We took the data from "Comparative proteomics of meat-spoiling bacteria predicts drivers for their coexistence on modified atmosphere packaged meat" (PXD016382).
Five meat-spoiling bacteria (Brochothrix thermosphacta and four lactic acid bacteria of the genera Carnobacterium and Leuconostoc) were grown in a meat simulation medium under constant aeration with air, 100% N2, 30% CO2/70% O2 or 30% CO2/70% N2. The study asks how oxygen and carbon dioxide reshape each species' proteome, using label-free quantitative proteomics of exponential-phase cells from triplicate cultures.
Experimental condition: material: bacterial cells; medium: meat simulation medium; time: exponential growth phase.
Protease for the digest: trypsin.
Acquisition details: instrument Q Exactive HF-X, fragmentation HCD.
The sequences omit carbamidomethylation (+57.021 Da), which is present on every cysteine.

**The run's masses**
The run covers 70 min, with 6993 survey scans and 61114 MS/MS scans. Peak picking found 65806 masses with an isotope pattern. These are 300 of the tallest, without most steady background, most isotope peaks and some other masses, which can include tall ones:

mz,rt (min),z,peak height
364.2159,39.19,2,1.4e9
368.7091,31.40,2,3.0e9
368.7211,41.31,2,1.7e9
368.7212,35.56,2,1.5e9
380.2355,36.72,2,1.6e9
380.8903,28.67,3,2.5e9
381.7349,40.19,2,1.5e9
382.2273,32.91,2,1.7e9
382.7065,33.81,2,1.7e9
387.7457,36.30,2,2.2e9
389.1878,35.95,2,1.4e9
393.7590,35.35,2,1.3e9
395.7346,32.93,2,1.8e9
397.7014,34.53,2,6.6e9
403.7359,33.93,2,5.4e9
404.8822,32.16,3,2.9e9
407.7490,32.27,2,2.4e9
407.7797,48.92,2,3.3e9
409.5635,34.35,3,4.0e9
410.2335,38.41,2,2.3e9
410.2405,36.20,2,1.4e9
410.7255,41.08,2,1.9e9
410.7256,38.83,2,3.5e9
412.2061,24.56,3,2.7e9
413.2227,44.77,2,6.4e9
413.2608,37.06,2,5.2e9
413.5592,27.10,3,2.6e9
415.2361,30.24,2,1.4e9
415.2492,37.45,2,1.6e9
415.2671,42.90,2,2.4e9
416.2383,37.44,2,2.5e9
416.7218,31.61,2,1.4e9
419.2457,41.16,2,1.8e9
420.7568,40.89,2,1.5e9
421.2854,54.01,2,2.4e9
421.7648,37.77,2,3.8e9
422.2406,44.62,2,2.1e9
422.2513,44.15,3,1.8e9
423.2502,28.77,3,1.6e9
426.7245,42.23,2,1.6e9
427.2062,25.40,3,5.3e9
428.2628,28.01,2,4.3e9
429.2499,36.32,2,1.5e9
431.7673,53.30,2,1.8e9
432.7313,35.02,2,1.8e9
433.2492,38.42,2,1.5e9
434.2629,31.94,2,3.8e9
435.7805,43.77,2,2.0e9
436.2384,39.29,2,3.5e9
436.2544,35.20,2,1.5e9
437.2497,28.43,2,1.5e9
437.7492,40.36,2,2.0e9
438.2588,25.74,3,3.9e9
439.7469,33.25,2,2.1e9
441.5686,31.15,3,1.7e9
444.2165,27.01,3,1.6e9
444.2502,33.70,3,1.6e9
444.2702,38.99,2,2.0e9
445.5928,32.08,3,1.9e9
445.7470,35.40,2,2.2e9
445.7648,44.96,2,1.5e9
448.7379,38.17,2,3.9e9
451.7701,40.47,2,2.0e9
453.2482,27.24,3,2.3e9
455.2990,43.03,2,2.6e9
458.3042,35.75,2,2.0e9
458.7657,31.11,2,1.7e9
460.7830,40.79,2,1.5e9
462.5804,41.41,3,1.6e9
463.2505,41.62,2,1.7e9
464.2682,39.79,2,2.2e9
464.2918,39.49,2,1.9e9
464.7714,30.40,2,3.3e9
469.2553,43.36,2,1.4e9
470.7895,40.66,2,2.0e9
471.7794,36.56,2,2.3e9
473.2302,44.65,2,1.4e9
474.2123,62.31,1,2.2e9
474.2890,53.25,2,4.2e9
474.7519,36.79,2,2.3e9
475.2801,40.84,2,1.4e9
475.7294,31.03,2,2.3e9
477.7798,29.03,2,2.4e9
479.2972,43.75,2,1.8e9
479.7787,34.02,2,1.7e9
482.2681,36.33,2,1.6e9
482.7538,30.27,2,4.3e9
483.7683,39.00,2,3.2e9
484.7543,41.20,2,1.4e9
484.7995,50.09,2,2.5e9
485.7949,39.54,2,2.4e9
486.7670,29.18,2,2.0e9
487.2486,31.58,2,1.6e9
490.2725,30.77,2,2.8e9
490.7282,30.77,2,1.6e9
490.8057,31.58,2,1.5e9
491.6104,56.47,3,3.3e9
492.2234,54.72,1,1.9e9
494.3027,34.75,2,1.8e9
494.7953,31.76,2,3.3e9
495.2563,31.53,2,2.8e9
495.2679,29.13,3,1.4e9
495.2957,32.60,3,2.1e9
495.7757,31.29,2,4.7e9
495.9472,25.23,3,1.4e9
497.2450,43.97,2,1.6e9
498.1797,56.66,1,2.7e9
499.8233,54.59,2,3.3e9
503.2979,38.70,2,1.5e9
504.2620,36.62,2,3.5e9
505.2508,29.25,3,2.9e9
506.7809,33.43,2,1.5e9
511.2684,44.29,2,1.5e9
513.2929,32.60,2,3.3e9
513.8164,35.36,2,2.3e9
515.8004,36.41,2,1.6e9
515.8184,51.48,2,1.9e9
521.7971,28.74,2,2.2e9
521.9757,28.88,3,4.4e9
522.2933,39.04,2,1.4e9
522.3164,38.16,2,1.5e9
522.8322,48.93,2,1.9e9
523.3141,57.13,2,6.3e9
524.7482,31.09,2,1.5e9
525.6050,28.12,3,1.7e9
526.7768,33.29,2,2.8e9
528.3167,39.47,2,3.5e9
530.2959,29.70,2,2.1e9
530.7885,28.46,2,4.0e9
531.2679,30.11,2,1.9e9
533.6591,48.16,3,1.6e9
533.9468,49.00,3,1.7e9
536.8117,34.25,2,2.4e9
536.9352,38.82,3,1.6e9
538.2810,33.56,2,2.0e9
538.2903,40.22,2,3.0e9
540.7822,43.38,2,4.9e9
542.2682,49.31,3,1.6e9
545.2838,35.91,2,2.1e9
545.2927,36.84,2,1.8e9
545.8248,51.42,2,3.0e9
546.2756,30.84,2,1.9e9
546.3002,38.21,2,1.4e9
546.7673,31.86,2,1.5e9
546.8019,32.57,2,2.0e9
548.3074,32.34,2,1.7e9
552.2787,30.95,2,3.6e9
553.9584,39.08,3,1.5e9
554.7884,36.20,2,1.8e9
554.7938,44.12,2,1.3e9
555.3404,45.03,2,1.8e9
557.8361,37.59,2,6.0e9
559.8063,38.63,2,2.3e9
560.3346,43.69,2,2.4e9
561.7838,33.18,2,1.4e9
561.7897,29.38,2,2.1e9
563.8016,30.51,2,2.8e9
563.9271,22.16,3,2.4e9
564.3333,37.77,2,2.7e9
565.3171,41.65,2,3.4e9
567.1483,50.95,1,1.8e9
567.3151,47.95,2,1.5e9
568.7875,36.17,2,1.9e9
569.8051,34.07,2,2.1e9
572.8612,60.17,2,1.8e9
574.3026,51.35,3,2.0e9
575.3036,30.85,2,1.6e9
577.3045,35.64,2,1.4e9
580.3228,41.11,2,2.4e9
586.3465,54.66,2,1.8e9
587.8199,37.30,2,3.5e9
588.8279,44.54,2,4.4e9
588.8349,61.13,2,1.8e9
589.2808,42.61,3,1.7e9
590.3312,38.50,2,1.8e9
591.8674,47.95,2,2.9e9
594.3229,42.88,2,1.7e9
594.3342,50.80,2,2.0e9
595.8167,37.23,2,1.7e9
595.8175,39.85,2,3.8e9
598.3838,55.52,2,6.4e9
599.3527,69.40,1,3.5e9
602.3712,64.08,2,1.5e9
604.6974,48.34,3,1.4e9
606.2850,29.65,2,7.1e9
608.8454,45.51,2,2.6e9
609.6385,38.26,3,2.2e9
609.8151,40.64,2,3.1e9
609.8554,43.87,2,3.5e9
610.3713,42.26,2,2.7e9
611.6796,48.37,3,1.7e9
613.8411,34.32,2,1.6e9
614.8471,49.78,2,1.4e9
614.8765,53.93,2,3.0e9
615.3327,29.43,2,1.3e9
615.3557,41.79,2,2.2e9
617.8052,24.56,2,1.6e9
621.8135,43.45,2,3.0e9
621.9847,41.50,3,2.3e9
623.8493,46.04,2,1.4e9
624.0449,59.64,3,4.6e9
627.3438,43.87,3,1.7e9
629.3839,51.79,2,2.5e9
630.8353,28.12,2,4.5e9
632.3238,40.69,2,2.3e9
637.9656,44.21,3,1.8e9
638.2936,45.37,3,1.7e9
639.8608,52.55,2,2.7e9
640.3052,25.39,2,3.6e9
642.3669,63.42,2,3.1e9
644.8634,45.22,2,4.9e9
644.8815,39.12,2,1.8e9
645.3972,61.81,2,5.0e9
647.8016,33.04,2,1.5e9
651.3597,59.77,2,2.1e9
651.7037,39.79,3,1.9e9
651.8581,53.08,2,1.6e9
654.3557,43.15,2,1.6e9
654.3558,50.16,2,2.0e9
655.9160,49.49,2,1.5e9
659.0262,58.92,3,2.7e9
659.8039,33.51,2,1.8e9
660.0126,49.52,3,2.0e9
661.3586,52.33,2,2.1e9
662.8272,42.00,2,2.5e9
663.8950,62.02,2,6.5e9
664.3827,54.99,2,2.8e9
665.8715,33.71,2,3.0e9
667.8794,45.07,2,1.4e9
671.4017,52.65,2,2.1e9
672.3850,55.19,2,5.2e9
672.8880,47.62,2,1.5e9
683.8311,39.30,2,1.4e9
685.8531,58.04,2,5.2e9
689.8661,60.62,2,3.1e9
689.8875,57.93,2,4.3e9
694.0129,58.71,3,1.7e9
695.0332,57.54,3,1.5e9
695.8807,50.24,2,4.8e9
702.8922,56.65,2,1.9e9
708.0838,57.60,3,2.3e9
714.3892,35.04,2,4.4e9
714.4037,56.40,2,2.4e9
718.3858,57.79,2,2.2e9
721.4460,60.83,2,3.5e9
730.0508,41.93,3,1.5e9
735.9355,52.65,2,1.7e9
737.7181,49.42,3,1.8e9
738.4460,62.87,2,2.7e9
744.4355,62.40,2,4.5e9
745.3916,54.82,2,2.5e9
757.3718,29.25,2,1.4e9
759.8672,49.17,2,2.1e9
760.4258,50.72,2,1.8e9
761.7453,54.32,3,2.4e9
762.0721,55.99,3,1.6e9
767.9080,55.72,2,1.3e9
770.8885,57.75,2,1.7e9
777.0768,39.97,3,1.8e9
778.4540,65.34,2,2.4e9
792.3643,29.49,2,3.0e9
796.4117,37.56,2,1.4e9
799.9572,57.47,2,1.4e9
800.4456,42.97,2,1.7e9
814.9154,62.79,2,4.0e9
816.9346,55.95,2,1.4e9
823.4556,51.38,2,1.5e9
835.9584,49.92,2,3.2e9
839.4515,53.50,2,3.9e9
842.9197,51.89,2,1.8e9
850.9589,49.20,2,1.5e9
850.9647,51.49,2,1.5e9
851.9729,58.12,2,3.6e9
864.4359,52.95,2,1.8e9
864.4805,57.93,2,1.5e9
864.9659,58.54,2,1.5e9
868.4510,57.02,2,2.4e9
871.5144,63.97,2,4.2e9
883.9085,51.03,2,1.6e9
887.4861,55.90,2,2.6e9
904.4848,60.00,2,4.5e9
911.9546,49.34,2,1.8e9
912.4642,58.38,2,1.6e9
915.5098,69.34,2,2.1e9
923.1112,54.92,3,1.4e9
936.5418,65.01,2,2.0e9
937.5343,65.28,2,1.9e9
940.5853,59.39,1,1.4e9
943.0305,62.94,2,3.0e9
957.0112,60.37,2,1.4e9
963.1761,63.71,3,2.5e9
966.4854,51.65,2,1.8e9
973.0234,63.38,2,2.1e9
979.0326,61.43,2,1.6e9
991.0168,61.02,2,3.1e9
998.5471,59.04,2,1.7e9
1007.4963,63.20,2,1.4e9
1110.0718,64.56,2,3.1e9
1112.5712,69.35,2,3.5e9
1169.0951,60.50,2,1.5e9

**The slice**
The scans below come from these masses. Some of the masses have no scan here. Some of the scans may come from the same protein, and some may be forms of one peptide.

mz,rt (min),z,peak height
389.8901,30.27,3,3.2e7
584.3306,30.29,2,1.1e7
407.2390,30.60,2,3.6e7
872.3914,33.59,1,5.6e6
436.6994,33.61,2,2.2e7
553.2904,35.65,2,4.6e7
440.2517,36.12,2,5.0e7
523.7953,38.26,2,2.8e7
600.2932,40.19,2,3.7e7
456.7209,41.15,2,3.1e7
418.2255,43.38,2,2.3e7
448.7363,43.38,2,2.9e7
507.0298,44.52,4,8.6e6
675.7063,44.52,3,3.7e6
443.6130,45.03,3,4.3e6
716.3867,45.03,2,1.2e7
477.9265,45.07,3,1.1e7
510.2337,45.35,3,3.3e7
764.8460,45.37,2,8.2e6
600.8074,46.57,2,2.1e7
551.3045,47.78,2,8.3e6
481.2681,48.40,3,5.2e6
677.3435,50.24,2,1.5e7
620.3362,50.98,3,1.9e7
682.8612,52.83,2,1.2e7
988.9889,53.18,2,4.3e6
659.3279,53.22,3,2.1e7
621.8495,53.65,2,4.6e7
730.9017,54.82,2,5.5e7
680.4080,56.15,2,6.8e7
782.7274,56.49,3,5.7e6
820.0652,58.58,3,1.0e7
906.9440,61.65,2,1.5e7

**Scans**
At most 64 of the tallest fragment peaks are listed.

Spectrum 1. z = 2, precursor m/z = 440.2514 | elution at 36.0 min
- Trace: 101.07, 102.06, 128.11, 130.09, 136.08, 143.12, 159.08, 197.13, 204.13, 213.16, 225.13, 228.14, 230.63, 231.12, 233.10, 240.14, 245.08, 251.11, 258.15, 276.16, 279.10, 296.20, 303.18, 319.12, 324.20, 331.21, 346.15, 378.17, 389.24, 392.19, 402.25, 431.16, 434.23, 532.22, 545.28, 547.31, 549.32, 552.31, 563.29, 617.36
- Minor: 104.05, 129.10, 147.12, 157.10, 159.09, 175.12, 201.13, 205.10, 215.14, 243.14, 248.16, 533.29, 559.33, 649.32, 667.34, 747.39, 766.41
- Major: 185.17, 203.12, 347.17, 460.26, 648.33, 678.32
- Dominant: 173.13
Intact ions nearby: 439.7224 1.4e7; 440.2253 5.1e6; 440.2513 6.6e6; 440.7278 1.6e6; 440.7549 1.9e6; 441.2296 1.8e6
Peptide matches:
1. IVDYIEK | 0.95
Labelled peaks: y_1 +K = 147.12; y_2 +E = 276.16; y_3 +I = 389.24; y_4 +Y = 552.31; y_5 +D = 667.34; y_6 +V = 766.41; b_2 +IV = 213.16; y_1-H2O = 129.10; y_1-NH3 = 130.09; y_2-H2O = 258.15; y_5-H2O = 649.32; a_2 = 185.17; imm E = 102.06; imm Y = 136.08

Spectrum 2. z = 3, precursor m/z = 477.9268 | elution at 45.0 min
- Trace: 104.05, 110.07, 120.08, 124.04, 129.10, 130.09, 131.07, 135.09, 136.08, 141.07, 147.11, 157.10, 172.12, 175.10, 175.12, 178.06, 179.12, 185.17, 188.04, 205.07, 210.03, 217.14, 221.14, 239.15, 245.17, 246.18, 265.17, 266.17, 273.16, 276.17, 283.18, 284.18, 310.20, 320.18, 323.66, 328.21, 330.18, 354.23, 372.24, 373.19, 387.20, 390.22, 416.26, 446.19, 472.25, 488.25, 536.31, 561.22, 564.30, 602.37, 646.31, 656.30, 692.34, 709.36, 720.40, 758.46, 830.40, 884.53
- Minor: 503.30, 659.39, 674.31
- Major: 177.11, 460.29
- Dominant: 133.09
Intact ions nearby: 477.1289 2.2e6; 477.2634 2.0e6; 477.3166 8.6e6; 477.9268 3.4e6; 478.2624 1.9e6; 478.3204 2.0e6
Peptide matches:
1. DSKDDIVGVLNTR | 0.99
Labelled peaks: y_1 +R = 175.12; y_2 +T = 276.17; y_3 +N = 390.22; y_4 +L = 503.30; y_5 +V = 602.37; y_6 +G = 659.39; y_7 +V = 758.46; b_4 = 446.19; b_5 +D = 561.22; b_6 +I = 674.31; b_8 +VG = 830.40; y_3-NH3 = 373.19; b_6-H2O = 656.30; a_6 = 646.31; prec-NH3+++ = 472.25

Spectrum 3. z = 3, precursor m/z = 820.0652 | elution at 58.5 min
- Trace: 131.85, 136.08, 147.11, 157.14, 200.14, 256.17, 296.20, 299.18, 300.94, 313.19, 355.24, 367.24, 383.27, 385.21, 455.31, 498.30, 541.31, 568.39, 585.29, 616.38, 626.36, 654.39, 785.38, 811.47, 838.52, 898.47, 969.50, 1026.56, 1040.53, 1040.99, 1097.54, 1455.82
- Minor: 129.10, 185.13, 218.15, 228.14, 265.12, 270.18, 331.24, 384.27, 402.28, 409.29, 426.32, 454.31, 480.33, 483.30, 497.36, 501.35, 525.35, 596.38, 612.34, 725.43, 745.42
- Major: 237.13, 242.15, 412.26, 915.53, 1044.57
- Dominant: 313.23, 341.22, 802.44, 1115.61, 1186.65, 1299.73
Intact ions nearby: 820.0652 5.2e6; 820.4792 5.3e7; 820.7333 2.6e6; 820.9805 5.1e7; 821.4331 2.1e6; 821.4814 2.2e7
Peptide matches:
1. TYLDDSWALHTDLYQINMMK | 0.60
Labelled peaks: y_1 +K = 147.11; y_8 = 1040.53; y_17++ = 1040.99; b_2 +TY = 265.12; a_2 = 237.13; imm Y = 136.08

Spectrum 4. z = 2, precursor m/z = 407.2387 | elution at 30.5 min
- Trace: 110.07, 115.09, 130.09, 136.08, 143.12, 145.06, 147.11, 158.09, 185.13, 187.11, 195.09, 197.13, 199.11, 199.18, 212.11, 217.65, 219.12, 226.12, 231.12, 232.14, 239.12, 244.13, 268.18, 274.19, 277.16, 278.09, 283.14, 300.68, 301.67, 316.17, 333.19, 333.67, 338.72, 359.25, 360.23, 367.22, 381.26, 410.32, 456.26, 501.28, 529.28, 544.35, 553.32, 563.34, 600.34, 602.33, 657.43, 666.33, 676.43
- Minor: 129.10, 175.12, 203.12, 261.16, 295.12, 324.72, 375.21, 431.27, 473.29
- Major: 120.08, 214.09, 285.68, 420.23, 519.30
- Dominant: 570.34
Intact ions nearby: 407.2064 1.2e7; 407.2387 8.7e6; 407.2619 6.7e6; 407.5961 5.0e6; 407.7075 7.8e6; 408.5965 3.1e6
Peptide matches:
1. SGVPNAIR | 0.99
Labelled peaks: y_1 +R = 175.12; y_3 +AI = 359.25; y_4 +N = 473.29; y_5 +P = 570.34; y_5++ = 285.68; b_2 +SG = 145.06; b_3 +V = 244.13; y_1-NH3 = 158.09; y_4-NH3 = 456.26; y_5-NH3 = 553.32; y_5-NH3++ = 277.16; b_3-H2O = 226.12; int. PNA = 283.14
Likely interfering peptide: THKPVLLAVNK [z=3] - y_1 = 147.11; b_2 = 239.12; y_2 = 261.16; y_3 = 360.23; b_3 = 367.22; y_4 = 431.27; y_5 = 544.35; b_5 = 563.34; y_6 = 657.43

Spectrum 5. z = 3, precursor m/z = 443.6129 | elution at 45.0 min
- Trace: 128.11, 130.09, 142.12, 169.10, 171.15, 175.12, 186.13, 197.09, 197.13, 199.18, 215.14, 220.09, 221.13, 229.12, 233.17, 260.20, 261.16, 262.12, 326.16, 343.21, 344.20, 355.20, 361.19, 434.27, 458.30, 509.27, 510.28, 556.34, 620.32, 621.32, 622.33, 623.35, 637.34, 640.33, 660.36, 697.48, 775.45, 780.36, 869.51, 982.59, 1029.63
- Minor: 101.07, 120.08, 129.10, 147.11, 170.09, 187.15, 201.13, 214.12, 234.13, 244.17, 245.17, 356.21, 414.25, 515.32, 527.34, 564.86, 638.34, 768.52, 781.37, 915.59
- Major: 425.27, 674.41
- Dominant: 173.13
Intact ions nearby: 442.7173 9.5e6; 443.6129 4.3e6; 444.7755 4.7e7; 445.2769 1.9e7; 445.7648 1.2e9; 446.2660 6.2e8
Peptide matches:
1. TVVNFAARPLLK | 0.99
Labelled peaks: y_1 +K = 147.11; y_2 +L = 260.20; y_3++ +L = 187.15; y_6 +ARP = 697.48; y_7 +A = 768.52; y_8 +F = 915.59; y_8++ = 458.30; y_9 +N = 1029.63; y_9++ = 515.32; y_10++ +V = 564.86; b_2 +TV = 201.13; y_1-H2O = 129.10; y_1-NH3 = 130.09; y_10-NH3++ = 556.34; a_2 = 173.13; int. VNF = 361.19; imm F = 120.08

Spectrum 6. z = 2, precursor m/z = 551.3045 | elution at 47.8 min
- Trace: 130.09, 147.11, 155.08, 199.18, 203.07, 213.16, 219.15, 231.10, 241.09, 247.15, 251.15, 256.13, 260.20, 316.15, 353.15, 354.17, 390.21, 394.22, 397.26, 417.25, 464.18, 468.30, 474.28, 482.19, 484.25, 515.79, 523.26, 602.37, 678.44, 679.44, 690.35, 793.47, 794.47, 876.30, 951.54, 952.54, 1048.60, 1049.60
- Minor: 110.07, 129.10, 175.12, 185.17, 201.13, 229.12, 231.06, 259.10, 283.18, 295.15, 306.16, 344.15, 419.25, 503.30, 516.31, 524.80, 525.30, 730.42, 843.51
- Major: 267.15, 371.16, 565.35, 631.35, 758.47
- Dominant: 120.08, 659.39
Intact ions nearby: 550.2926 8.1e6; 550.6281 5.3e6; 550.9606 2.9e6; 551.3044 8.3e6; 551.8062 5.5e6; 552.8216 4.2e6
Against scan 2, the neutral mass is about 330.16 Da lighter. Recurring here: that scan's y_1, y_3, y_4, y_5, y_6 and y_7. Shifted by that mass: scan 2's b_6 to 344.15 (b_3 here).
Peptide matches:
1. DDIVGVLNTR | 0.99
Labelled peaks: y_1 +R = 175.12; y_3 +NT = 390.21; y_4 +L = 503.30; y_5 +V = 602.37; y_6 +G = 659.39; y_7 +V = 758.47; b_2 +DD = 231.06; b_3 +I = 344.15; a_2 = 203.07; a_3 = 316.15

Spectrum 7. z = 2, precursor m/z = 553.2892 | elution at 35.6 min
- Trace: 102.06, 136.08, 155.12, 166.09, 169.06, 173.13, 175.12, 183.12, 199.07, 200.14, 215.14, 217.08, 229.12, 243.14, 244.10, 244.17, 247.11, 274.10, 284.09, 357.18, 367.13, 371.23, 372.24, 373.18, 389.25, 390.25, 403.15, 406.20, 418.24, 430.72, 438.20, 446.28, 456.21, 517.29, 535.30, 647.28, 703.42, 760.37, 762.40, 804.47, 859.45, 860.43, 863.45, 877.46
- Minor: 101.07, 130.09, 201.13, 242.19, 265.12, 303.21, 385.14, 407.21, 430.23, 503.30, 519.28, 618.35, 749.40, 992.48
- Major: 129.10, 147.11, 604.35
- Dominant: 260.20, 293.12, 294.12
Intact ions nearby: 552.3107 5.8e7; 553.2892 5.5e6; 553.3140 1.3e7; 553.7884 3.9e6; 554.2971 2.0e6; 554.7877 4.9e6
Peptide matches:
1. LDQMVTDGVK | 0.99
Labelled peaks: y_1 +K = 147.11; y_3 +GV = 303.21; y_4 +D = 418.24; y_5 +T = 519.28; y_6 +V = 618.35; y_7 +M = 749.40; y_8 +Q = 877.46; y_9 +D = 992.48; b_2 +LD = 229.12; b_3 +Q = 357.18; y_1-H2O = 129.10; y_1-NH3 = 130.09; y_8-H2O = 859.45; y_8-NH3 = 860.43; y_8-H2O++ = 430.23; a_2 = 201.13; int. TDG = 274.10; int. VTDG = 373.18; imm Q = 101.07

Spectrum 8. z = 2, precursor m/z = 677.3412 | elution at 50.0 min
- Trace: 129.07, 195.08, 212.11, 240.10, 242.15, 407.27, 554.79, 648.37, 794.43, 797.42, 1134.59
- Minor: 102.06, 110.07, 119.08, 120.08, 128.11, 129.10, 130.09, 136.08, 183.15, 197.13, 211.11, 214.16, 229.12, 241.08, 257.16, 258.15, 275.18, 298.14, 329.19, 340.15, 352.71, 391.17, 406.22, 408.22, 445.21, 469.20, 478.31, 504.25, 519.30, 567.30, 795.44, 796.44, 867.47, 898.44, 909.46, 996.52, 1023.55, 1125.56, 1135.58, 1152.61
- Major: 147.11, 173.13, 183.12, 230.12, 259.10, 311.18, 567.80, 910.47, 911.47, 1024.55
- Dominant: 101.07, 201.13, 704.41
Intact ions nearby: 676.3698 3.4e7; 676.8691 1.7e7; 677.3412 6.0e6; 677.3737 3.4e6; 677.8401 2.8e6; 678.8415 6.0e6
Peptide matches:
1. EVEEYPEAFLK | 0.99
Labelled peaks: y_1 +K = 147.11; y_3 +FL = 407.27; y_4 +A = 478.31; y_6 +PE = 704.41; y_6++ = 352.71; y_7 +Y = 867.47; y_8 +E = 996.52; y_9 +E = 1125.56; b_2 +EV = 229.12; y_1-H2O = 129.10; y_1-NH3 = 130.09; b_2-H2O = 211.11; b_3-H2O = 340.15; b_4-H2O = 469.20; a_1 = 102.06; a_2 = 201.13; int. PEA = 298.14; int. PEAF = 445.21; imm F = 120.08; imm Y = 136.08
Likely interfering peptide: VTQIDFQLMQK [z=2] - y_2 = 275.18; b_3 = 329.19; y_3 = 406.22; y_4 = 519.30; y_6 = 794.43; y_7 = 909.46

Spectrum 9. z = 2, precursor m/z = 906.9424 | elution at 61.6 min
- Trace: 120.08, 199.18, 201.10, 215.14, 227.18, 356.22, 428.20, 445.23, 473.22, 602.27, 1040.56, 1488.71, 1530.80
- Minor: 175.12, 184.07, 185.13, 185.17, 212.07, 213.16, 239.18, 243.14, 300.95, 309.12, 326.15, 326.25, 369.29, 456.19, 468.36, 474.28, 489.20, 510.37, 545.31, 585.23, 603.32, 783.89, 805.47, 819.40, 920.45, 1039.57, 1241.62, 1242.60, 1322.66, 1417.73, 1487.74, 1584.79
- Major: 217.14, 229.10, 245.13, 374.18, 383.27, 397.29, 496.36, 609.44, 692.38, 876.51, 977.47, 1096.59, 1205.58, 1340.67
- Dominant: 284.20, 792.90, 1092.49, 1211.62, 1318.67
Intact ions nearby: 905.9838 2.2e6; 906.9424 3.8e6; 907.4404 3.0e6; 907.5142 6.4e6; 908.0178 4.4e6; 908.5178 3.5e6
Peptide matches:
1. NNPFEN(deam)GYAIFAGLER | 0.99
Labelled peaks: y_1 +R = 175.12; y_4 +GLE = 474.28; y_5 +A = 545.31; y_6 +F = 692.38; y_7 +I = 805.47; y_8 +A = 876.51; y_9 +Y = 1039.57; y_10 +G = 1096.59; y_11 +N(deam) = 1211.62; y_12 +E = 1340.67; y_13 +F = 1487.74; y_14 +P = 1584.79; y_14++ = 792.90; b_2 +NN = 229.10; b_3 +P = 326.15; b_4 +F = 473.22; b_5 +E = 602.27; y_12-H2O = 1322.66; y_14-H2O++ = 783.89; b_2-NH3 = 212.07; b_3-NH3 = 309.12; b_4-NH3 = 456.19; a_2 = 201.10; a_4 = 445.23; int. AI = 185.13; int. LE-CO = 215.14; int. PF-CO = 217.14; int. LE = 243.14; int. PF = 245.13; int. PFE = 374.18; int. PFEN(deam) = 489.20; imm F = 120.08

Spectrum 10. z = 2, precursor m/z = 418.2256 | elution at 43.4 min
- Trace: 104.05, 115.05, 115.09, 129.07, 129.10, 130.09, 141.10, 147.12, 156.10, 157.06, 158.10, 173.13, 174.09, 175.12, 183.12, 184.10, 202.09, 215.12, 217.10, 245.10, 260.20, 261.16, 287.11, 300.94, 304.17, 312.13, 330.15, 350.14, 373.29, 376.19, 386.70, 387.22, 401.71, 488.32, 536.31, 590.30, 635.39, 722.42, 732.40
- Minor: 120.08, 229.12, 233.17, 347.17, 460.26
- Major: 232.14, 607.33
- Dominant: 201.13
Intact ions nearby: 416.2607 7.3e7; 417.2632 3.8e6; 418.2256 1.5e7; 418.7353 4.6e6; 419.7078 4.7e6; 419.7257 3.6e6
Peptide matches:
1. DIFIDGR | 0.95
Labelled peaks: y_1 +R = 175.12; y_2 +G = 232.14; y_3 +D = 347.17; y_4 +I = 460.26; y_5 +F = 607.33; y_5++ = 304.17; b_2 +DI = 229.12; b_3 +F = 376.19; y_1-NH3 = 158.10; y_2-NH3 = 215.12; y_3-NH3 = 330.15; y_5-NH3 = 590.30; a_2 = 201.13; int. IF-CO = 233.17; int. IF = 261.16; imm F = 120.08
Likely interfering peptide: NSFDIIK [z=2] - y_1 = 147.12; b_2 = 202.09; y_2 = 260.20; y_3 = 373.29; y_4 = 488.32; y_5 = 635.39; y_6 = 722.42

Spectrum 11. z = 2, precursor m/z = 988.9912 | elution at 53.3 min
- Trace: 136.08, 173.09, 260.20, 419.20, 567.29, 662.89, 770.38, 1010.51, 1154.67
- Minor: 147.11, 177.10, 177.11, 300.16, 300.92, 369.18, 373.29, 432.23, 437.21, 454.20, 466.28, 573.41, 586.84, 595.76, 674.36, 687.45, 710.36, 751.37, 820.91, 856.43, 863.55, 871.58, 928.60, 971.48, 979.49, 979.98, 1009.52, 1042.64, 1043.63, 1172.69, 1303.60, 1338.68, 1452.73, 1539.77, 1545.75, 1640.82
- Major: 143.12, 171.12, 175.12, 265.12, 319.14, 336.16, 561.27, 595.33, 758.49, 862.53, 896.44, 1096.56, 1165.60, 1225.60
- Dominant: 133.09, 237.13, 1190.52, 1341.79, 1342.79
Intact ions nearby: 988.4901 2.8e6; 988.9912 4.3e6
Peptide matches:
1. TYATSNLESLWDEYKR at M+1 | 0.99
Labelled peaks: y_1 +R = 175.12; y_3 +YK = 466.28; y_4 +E = 595.33; y_5 +D = 710.36; y_6 +W = 896.44; y_7 +L = 1009.52; y_8 +S = 1096.56; y_9 +E = 1225.60; y_10 +L = 1338.68; y_11 +N = 1452.73; y_12 +S = 1539.77; y_12++ = 770.38; y_13 +T = 1640.82; y_13++ = 820.91; y_14++ +A = 856.43; b_2 +TY = 265.12; b_3 +A = 336.16; b_4 +T = 437.21; b_7 +SNL = 751.37; b_4-H2O = 419.20; a_2 = 237.13; imm Y = 136.08

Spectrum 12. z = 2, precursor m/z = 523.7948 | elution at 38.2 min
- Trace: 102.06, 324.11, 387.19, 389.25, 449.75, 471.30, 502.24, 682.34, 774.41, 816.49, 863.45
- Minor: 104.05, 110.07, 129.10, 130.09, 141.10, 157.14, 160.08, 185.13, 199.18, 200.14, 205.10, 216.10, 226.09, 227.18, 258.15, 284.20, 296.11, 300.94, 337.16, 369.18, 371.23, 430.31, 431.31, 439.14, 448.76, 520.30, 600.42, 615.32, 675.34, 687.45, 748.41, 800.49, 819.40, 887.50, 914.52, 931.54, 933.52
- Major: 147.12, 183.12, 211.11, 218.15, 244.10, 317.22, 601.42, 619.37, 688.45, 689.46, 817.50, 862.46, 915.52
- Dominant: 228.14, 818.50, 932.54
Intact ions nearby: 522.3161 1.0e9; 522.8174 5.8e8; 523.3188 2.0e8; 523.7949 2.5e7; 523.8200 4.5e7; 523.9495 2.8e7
Peptide matches:
1. LANEVMITR | 0.90
Labelled peaks: y_3 +ITR = 389.25; y_4 +M = 520.30; y_5 +V = 619.37; y_6 +E = 748.41; y_7 +N = 862.46; b_2 +LA = 185.13; a_2 = 157.14; imm E = 102.06; imm M = 104.05
Likely interfering peptide: INESGIIVAK [z=2] - y_1 = 147.12; y_2 = 218.15; b_2 = 228.14; y_3 = 317.22; y_4 = 430.31; y_7 = 687.45; y_8 = 816.49

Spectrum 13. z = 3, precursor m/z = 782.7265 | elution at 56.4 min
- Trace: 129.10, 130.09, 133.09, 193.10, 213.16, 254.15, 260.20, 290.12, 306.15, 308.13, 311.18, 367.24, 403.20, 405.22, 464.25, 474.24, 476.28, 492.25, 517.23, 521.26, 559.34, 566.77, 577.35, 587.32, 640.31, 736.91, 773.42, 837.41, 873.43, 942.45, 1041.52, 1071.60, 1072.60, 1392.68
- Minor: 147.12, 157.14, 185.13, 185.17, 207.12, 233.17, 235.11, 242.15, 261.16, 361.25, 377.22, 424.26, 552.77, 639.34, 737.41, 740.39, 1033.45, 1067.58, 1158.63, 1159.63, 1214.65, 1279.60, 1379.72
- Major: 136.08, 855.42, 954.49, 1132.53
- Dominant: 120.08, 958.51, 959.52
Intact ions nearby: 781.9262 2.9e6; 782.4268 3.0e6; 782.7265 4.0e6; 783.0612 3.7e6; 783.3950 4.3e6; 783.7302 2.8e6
Peptide matches:
1. AYALTHTDCVFLVDTYDTLK | 0.99
Labelled peaks: y_1 +K = 147.12; y_2 +L = 260.20; y_3 +T = 361.25; y_4 +D = 476.28; y_5 +Y = 639.34; y_6 +T = 740.39; y_7 +D = 855.42; y_8 +V = 954.49; y_9 +L = 1067.58; y_10 +F = 1214.65; b_2 +AY = 235.11; b_3 +A = 306.15; b_8 = 873.43; b_9 +C = 1033.45; b_9++ = 517.23; b_10 +V = 1132.53; b_10++ = 566.77; b_11 +F = 1279.60; b_12 +L = 1392.68; y_1-H2O = 129.10; y_1-NH3 = 130.09; y_7-H2O = 837.41; a_2 = 207.12; int. LV-CO = 185.17; int. LV = 213.16; int. FL-CO = 233.17; int. FL = 261.16; imm F = 120.08; imm Y = 136.08
Likely interfering peptide: ALGYSIPTWQDALK [z=2] - b_2 = 185.13; b_3 = 242.15; b_4 = 405.22; b_5 = 492.25; y_8 = 958.51; y_9 = 1071.60; y_10 = 1158.63

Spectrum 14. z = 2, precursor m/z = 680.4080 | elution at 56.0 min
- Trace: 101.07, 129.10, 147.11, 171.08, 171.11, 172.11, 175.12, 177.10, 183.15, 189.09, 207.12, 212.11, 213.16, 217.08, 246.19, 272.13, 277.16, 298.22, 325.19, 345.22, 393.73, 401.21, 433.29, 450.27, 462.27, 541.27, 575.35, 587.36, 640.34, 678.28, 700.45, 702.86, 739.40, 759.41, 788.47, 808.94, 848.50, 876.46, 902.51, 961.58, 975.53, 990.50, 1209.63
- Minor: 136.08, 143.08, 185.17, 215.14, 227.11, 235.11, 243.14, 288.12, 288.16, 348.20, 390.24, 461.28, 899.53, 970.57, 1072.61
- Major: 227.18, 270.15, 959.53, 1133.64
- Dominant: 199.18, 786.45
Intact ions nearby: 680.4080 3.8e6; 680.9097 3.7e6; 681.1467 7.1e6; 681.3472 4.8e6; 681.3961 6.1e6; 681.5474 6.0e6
Peptide matches:
1. LIYALPNLSEVK | 0.99
Labelled peaks: y_1 +K = 147.11; y_2 +V = 246.19; y_7 = 786.45; y_7++ = 393.73; y_8 +L = 899.53; y_8++ = 450.27; y_9 +A = 970.57; y_10 +Y = 1133.64; b_2 +LI = 227.18; b_3 +Y = 390.24; b_4 +A = 461.28; y_1-H2O = 129.10; a_2 = 199.18; a_4 = 433.29; int. SE-CO = 189.09; int. YA-CO = 207.12; int. PN = 212.11; int. SE = 217.08; int. YA = 235.11; int. IY = 277.16; int. LPN = 325.19; int. IYA = 348.20; int. PNLSE = 541.27; int. PNLSEV = 640.34; imm Y = 136.08

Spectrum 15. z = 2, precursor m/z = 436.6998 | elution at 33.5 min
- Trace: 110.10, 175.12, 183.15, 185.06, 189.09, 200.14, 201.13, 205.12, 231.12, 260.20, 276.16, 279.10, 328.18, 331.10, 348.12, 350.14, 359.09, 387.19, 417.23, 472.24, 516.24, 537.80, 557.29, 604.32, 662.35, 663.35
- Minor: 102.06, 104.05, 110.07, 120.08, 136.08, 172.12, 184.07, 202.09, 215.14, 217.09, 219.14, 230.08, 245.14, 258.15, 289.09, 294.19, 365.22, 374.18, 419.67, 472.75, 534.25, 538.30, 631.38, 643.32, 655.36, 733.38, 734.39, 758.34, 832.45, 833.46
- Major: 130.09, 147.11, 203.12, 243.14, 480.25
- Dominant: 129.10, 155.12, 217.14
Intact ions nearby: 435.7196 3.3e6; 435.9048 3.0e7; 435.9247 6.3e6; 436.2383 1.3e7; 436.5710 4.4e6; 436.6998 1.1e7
Peptide matches:
1. NDYDAFK | 0.99
Labelled peaks: y_1 +K = 147.11; y_2 +F = 294.19; y_3 +A = 365.22; y_4 +D = 480.25; y_5 +Y = 643.32; y_6 +D = 758.34; b_2 +ND = 230.08; y_1-H2O = 129.10; y_1-NH3 = 130.09; a_2 = 202.09; int. YDA = 350.14; imm F = 120.08; imm Y = 136.08
Likely interfering peptide: VMIEVAKEEEK [z=3] - b_2 = 231.12; y_2 = 276.16; y_4 = 534.25; y_5 = 662.35; y_6 = 733.38; y_7 = 832.45

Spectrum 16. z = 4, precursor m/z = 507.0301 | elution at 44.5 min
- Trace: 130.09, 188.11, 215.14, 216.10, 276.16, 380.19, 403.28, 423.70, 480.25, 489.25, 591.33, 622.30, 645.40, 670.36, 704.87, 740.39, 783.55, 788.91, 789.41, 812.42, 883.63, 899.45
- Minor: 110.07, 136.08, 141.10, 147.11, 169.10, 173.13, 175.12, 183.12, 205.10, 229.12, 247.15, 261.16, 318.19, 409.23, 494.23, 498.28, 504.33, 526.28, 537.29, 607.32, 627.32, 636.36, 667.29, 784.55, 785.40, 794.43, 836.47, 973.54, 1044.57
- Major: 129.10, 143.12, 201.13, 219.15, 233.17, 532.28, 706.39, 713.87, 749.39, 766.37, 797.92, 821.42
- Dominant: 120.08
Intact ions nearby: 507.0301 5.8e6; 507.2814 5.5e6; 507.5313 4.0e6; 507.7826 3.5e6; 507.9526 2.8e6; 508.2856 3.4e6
Peptide matches:
1. IFGIPASGTHAHSLVQAYR | 0.99
Labelled peaks: y_1 +R = 175.12; y_3 +AY = 409.23; y_4 +Q = 537.29; y_5 +V = 636.36; y_7 +SL = 836.47; y_8 +H = 973.54; y_9 +A = 1044.57; y_10++ +H = 591.33; y_12++ +GT = 670.36; y_13++ +S = 713.87; y_14++ +A = 749.39; y_15++ +P = 797.92; y_15+++ = 532.28; b_2 +IF = 261.16; b_3 +G = 318.19; y_13-H2O++ = 704.87; y_14-H2O++ = 740.39; y_15-H2O++ = 788.91; a_2 = 233.17; int. PA-CO = 141.10; int. PA = 169.10; int. SL-CO = 173.13; int. SL-H2O = 183.12; int. SL = 201.13; int. FG = 205.10; int. ASG = 216.10; imm H = 110.07; imm F = 120.08; imm Y = 136.08; y_15-H2O++ M+1 = 789.41

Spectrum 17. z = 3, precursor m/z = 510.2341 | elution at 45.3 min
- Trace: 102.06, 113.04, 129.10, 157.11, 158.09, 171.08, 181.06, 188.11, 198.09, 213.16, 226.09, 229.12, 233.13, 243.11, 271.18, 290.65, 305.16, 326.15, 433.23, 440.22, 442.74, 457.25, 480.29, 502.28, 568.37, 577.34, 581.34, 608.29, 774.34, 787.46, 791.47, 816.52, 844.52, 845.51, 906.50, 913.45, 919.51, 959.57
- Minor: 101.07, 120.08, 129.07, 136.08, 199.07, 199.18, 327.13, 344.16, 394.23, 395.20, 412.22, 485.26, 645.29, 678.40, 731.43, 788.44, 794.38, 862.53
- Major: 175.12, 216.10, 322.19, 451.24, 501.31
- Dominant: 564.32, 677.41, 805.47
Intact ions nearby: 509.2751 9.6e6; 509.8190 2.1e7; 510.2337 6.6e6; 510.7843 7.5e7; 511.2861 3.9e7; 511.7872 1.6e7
Peptide matches:
1. ADNHAVFECYFR | 0.99
Labelled peaks: y_1 +R = 175.12; y_2 +F = 322.19; y_3 +Y = 485.26; y_4 +C = 645.29; y_5 +E = 774.34; b_6 = 608.29; y_1-H2O = 157.11; y_1-NH3 = 158.09; y_2-NH3 = 305.16; imm E = 102.06; imm F = 120.08; imm Y = 136.08
Likely interfering peptide: TNQLLEFR [z=2] - b_2 = 216.10; b_3 = 344.16; y_3 = 451.24; b_4 = 457.25; y_4 = 564.32; y_5 = 677.41; y_6 = 805.47; y_7 = 919.51

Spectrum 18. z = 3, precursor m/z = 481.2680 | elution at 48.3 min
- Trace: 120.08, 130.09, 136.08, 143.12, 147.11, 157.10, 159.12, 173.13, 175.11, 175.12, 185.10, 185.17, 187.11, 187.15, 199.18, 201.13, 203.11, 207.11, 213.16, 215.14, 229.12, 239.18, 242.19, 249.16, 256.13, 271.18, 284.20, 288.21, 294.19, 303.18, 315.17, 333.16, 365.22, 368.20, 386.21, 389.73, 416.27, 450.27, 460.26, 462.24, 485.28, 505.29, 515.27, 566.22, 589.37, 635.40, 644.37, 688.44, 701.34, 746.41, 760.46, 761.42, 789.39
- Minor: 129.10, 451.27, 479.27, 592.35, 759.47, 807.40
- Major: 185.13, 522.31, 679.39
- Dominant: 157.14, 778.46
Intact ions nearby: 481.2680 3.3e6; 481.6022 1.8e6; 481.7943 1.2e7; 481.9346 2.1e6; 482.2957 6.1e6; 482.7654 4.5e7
Peptide matches:
1. LKFTDSDIAYLR | 0.90
Labelled peaks: y_2 +LR = 288.21; y_3 +Y = 451.27; y_4 +A = 522.31; y_5 +I = 635.40; b_2 +LK = 242.19; b_7 = 807.40; y_2-NH3 = 271.18; y_4-NH3 = 505.29; b_7-H2O = 789.39; imm F = 120.08; imm Y = 136.08
Likely interfering peptide: AIVSINAFK [z=2] - y_1 = 147.11; b_2 = 185.13; b_3 = 284.20; y_2 = 294.19; y_3 = 365.22; y_4 = 479.27; y_5 = 592.35; y_6 = 679.39; y_7 = 778.46

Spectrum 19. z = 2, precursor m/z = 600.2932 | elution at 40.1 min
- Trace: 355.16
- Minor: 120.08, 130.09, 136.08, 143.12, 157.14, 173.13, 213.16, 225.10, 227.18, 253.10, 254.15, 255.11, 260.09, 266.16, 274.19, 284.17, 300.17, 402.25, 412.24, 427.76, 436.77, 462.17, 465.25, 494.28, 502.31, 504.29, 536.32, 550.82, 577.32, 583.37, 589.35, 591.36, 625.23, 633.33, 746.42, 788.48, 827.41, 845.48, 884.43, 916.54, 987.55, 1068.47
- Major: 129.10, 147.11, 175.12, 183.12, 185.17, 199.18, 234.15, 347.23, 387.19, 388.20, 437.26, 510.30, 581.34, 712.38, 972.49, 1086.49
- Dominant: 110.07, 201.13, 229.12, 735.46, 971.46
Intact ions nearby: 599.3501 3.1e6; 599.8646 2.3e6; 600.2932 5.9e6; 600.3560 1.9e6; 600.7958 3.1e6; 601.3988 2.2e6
Peptide matches:
1. LDSGDMAYISK | 0.99
Labelled peaks: y_1 +K = 147.11; y_2 +S = 234.15; y_3 +I = 347.23; y_4 +Y = 510.30; y_5 +A = 581.34; y_6 +M = 712.38; y_7 +D = 827.41; y_8 +G = 884.43; y_9 +S = 971.46; y_10 +D = 1086.49; b_2 +LD = 229.12; y_1-H2O = 129.10; y_1-NH3 = 130.09; y_10-H2O = 1068.47; b_4-H2O = 355.16; a_2 = 201.13; int. DSG = 260.09; imm Y = 136.08

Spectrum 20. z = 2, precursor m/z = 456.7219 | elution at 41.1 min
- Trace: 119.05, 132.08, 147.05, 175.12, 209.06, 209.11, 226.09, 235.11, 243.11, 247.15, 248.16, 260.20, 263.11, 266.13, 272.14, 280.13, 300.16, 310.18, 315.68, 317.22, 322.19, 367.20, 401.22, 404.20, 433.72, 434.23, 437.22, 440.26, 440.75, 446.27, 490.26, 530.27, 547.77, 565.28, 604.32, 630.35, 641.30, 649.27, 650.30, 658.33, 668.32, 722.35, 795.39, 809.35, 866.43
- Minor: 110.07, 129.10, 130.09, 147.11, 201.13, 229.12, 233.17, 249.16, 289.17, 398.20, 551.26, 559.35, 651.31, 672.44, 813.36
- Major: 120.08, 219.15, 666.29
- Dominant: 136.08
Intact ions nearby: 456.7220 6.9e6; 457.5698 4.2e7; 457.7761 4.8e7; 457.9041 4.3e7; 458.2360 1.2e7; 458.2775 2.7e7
Peptide matches:
1. VFDFDNR | 0.99
Labelled peaks: y_1 +R = 175.12; y_2 +N = 289.17; y_3 +D = 404.20; y_4 +F = 551.26; y_5 +D = 666.29; y_6 +F = 813.36; b_2 +VF = 247.15; y_2-NH3 = 272.14; y_5-NH3 = 649.27; a_2 = 219.15; imm F = 120.08
Likely interfering peptide: YLDLAHQYGYK [z=3] - y_1 = 147.11; y_2 = 310.18; y_3 = 367.20; y_4 = 530.27; y_5 = 658.33; y_6 = 795.39; y_7 = 866.43

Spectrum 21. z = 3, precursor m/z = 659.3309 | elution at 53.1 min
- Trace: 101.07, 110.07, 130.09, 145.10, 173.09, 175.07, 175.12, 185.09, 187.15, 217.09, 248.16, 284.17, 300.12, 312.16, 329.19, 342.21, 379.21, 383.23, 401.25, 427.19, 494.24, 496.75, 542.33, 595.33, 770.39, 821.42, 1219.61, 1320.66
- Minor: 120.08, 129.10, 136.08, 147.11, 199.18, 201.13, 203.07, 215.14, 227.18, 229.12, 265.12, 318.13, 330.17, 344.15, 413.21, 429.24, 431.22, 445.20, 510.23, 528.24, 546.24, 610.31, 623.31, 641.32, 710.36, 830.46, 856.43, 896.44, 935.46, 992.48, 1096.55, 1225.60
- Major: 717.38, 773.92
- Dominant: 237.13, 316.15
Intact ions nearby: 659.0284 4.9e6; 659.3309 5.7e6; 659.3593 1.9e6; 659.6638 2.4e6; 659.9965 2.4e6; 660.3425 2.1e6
Peptide matches:
1. TYATSNLESLWDEYKR | 0.99
Labelled peaks: y_1 +R = 175.12; y_4 +EYK = 595.33; y_5 +D = 710.36; y_6 +W = 896.44; y_8 +SL = 1096.55; y_9 +E = 1225.60; y_12++ +SNL = 770.39; y_14++ +AT = 856.43; b_2 +TY = 265.12; y_10-H2O = 1320.66; a_2 = 237.13; int. LES-H2O = 312.16; int. LES = 330.17; imm Y = 136.08

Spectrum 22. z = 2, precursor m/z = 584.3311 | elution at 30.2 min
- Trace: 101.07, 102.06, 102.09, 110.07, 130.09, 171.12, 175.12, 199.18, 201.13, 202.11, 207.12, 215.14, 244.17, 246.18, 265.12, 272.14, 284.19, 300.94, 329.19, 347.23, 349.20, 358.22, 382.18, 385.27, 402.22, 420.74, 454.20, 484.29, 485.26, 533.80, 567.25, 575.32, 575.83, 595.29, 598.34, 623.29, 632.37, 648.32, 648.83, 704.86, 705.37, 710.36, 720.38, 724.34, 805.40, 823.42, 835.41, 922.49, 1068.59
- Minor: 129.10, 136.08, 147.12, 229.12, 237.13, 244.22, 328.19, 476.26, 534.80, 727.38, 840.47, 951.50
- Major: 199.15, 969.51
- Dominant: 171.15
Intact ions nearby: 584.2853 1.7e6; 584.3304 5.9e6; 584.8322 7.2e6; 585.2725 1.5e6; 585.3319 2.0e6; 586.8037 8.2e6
Peptide matches:
1. VVELENHTVK | 0.99
Labelled peaks: y_1 +K = 147.12; y_2 +V = 246.18; y_3 +T = 347.23; y_4 +H = 484.29; y_5 +N = 598.34; y_6 +E = 727.38; y_7 +L = 840.47; y_7++ = 420.74; y_8 +E = 969.51; y_8++ = 485.26; y_9 +V = 1068.59; y_9++ = 534.80; b_2 +VV = 199.15; b_3 +E = 328.19; y_1-H2O = 129.10; y_1-NH3 = 130.09; y_6-NH3 = 710.36; y_8-H2O = 951.50; y_8-H2O++ = 476.26; a_2 = 171.15; prec-H2O++ = 575.32; int. TV = 201.13; int. VE = 229.12; imm E = 102.06; imm H = 110.07; prec-H2O++ M+1 = 575.83

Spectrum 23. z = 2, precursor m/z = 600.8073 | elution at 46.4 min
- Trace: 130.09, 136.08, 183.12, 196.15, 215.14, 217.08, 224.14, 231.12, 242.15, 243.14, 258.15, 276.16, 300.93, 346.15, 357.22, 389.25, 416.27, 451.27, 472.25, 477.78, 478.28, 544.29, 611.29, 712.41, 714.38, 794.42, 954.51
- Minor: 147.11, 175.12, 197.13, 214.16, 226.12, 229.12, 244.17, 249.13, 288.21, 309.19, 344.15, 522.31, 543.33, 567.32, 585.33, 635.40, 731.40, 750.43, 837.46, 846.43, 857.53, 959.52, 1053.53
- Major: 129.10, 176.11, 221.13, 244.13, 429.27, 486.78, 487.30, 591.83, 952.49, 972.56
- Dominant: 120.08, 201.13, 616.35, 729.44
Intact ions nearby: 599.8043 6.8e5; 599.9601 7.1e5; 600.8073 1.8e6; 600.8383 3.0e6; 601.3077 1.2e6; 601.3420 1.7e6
Compared with scan 18, this peptide measures about 241.18 Da lighter. Recurring here: scan 18's y_2, y_3, y_4 and y_5.
Peptide matches:
1. FTDSDIAYLR | 0.99
Labelled peaks: y_1 +R = 175.12; y_2 +L = 288.21; y_3 +Y = 451.27; y_4 +A = 522.31; y_5 +I = 635.40; y_6 +D = 750.43; y_7 +S = 837.46; y_8 +D = 952.49; y_9 +T = 1053.53; b_2 +FT = 249.13; b_2-H2O = 231.12; b_3-H2O = 346.15; a_2 = 221.13; imm F = 120.08; imm Y = 136.08
Likely interfering peptide: QLLDDVQLEK [z=2] - y_1 = 147.11; b_2 = 242.15; y_2 = 276.16; y_3 = 389.25; y_6 = 731.40; y_7 = 846.43; y_8 = 959.52

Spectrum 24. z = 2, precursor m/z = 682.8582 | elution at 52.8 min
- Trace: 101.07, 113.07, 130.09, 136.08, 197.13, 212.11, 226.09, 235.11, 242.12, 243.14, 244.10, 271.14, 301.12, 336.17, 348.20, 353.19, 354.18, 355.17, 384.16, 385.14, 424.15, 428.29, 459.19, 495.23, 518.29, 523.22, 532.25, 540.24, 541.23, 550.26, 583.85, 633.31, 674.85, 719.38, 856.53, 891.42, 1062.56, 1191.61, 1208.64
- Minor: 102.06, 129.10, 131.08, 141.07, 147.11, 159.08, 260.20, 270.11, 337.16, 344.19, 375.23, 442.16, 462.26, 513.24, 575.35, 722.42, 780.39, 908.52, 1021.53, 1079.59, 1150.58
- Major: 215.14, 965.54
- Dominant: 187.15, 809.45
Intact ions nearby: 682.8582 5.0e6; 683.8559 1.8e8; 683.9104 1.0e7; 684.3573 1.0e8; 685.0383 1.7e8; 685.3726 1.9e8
Peptide matches:
1. TIELQFDELEK | 0.95
Labelled peaks: y_1 +K = 147.11; y_4 +ELE = 518.29; y_5 +D = 633.31; y_6 +F = 780.39; y_8 +LQ = 1021.53; y_9 +E = 1150.58; b_2 +TI = 215.14; b_3 +E = 344.19; y_1-H2O = 129.10; y_1-NH3 = 130.09; y_7-NH3 = 891.42; b_2-H2O = 197.13; a_2 = 187.15; imm Q = 101.07; imm E = 102.06
Likely interfering peptide: GTENGVSFLSDLK [z=2] - b_2 = 159.08; y_2 = 260.20; y_3 = 375.23; b_5 = 459.19; y_4 = 462.26; y_5 = 575.35; y_6 = 722.42; y_7 = 809.45; y_8 = 908.52; y_9 = 965.54; y_10 = 1079.59; y_11 = 1208.64

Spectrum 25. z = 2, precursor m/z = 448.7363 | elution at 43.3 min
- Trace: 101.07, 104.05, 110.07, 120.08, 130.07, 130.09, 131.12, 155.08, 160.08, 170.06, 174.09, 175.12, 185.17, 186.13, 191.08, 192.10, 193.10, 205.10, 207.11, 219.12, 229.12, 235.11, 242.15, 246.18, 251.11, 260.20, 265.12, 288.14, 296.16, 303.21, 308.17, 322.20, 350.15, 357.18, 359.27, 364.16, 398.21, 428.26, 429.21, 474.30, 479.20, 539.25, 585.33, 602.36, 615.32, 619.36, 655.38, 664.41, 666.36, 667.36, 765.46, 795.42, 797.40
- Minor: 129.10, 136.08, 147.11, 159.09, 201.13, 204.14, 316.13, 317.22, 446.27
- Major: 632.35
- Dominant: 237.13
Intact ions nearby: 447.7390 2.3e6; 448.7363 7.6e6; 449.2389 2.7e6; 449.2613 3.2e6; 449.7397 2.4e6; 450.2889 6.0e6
Peptide matches:
1. TYWELGK | 0.99
Labelled peaks: y_1 +K = 147.11; y_2 +G = 204.14; y_3 +L = 317.22; y_4 +E = 446.27; y_5 +W = 632.35; y_6 +Y = 795.42; y_6++ = 398.21; b_2 +TY = 265.12; y_1-H2O = 129.10; y_1-NH3 = 130.09; y_2-H2O = 186.13; y_4-H2O = 428.26; y_5-NH3 = 615.32; y_5-NH3++ = 308.17; a_2 = 237.13; int. WE-CO = 288.14; int. WE = 316.13; int. YW = 350.15; int. YWE = 479.20; imm Y = 136.08; imm W = 159.09

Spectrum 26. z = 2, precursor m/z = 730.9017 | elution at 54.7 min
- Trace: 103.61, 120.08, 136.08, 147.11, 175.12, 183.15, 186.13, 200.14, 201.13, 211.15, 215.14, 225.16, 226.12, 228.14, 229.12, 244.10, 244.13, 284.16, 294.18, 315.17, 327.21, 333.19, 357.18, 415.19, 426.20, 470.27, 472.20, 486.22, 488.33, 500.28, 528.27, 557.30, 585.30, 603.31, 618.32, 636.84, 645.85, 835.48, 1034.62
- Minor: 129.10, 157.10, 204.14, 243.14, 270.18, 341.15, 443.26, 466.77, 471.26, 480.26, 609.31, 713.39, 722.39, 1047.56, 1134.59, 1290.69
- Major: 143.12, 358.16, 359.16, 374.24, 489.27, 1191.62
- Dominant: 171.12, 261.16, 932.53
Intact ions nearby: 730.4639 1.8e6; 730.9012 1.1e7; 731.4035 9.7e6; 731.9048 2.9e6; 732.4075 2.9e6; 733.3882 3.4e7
Peptide matches:
1. AVVGSDPLLEFGTR | 0.99
Labelled peaks: y_1 +R = 175.12; y_3 +GT = 333.19; y_4 +F = 480.26; y_5 +E = 609.31; y_6 +L = 722.39; y_7 +L = 835.48; y_8 +P = 932.53; y_8++ = 466.77; y_9 +D = 1047.56; y_10 +S = 1134.59; y_11 +G = 1191.62; y_12 +V = 1290.69; y_12++ = 645.85; b_2 +AV = 171.12; b_3 +V = 270.18; b_4 +G = 327.21; y_12-H2O++ = 636.84; a_2 = 143.12; int. VG-CO = 129.10; int. VG = 157.10; int. PL-CO = 183.15; int. PL = 211.15; int. LE-CO = 215.14; int. VGS-H2O = 226.12; int. LE = 243.14; int. VGS = 244.13; int. VGSD = 359.16; imm F = 120.08

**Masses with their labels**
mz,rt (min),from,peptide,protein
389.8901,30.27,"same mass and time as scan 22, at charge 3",VVELENHTVK,HlyC/CorC family transporter (A0A5F0N2G5)
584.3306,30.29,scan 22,VVELENHTVK,HlyC/CorC family transporter (A0A5F0N2G5)
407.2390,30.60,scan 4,SGVPNAIR,Nicotinate phosphoribosyltransferase (A0A2R7ZXR6)
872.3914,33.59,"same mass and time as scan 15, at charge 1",NDYDAFK,Nicotinate phosphoribosyltransferase (A0A2R7ZXR6)
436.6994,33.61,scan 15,NDYDAFK,Nicotinate phosphoribosyltransferase (A0A2R7ZXR6)
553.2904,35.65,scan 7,LDQMVTDGVK,HlyC/CorC family transporter (A0A5F0N2G5)
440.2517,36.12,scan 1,IVDYIEK,Nicotinate phosphoribosyltransferase (A0A2R7ZXR6)
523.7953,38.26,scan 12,LANEVMITR,HlyC/CorC family transporter (A0A5F0N2G5)
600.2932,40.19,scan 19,LDSGDMAYISK,Nicotinate phosphoribosyltransferase (A0A2R7ZXR6)
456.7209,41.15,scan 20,VFDFDNR,HlyC/CorC family transporter (A0A5F0N2G5)
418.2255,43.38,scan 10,DIFIDGR,Nicotinate phosphoribosyltransferase (A0A2R7ZXR6)
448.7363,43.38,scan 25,TYWELGK,Nicotinate phosphoribosyltransferase (A0A2R7ZXR6)
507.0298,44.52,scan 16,IFGIPASGTHAHSLVQAYR,Nicotinate phosphoribosyltransferase (A0A2R7ZXR6)
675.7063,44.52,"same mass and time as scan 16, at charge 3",IFGIPASGTHAHSLVQAYR,Nicotinate phosphoribosyltransferase (A0A2R7ZXR6)
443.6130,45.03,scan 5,TVVNFAARPLLK,Nicotinate phosphoribosyltransferase (A0A2R7ZXR6)
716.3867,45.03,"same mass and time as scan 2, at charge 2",DSKDDIVGVLNTR,HlyC/CorC family transporter (A0A5F0N2G5)
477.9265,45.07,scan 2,DSKDDIVGVLNTR,HlyC/CorC family transporter (A0A5F0N2G5)
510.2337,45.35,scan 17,ADNHAVFECYFR,Nicotinate phosphoribosyltransferase (A0A2R7ZXR6)
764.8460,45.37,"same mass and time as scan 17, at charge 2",ADNHAVFECYFR,Nicotinate phosphoribosyltransferase (A0A2R7ZXR6)
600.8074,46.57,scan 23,FTDSDIAYLR,Nicotinate phosphoribosyltransferase (A0A2R7ZXR6)
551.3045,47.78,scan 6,DDIVGVLNTR,HlyC/CorC family transporter (A0A5F0N2G5)
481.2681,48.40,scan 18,LKFTDSDIAYLR,Nicotinate phosphoribosyltransferase (A0A2R7ZXR6)
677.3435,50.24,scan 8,EVEEYPEAFLK,Nicotinate phosphoribosyltransferase (A0A2R7ZXR6)
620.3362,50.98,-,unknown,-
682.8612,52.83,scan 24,TIELQFDELEK,HlyC/CorC family transporter (A0A5F0N2G5)
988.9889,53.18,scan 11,TYATSNLESLWDEYKR at M+1,Nicotinate phosphoribosyltransferase (A0A2R7ZXR6)
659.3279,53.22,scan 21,TYATSNLESLWDEYKR,Nicotinate phosphoribosyltransferase (A0A2R7ZXR6)
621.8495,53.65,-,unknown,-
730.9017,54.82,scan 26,AVVGSDPLLEFGTR,Nicotinate phosphoribosyltransferase (A0A2R7ZXR6)
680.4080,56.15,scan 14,LIYALPNLSEVK,Nicotinate phosphoribosyltransferase (A0A2R7ZXR6)
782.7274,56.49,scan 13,AYALTHTDCVFLVDTYDTLK,Nicotinate phosphoribosyltransferase (A0A2R7ZXR6)
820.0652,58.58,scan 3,TYLDDSWALHTDLYQINMMK (uncertain),"Nicotinate phosphoribosyltransferase (A0A2R7ZXR6), if the peptide is right"
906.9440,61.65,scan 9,NNPFEN(deam)GYAIFAGLER,Nicotinate phosphoribosyltransferase (A0A2R7ZXR6)

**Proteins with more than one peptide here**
- Scans 1, 4, 5, 8, 9, 10, 11, 13, 14, 15, 16, 17, 18, 19, 21, 23, 25 and 26: 17 peptides of Nicotinate phosphoribosyltransferase (CKN69_00225, A0A2R7ZXR6). These scans cover residues 24-88, 150-163, 194-247, 263-273 and 407-453 of its 492 residues. Scan 3 may belong here too.
- Scans 2, 6, 7, 12, 20, 22 and 24: 7 peptides of HlyC/CorC family transporter (CKN69_04775, A0A5F0N2G5). These scans cover residues 35-44, 209-224, 256-268 and 416-436 of its 436 residues.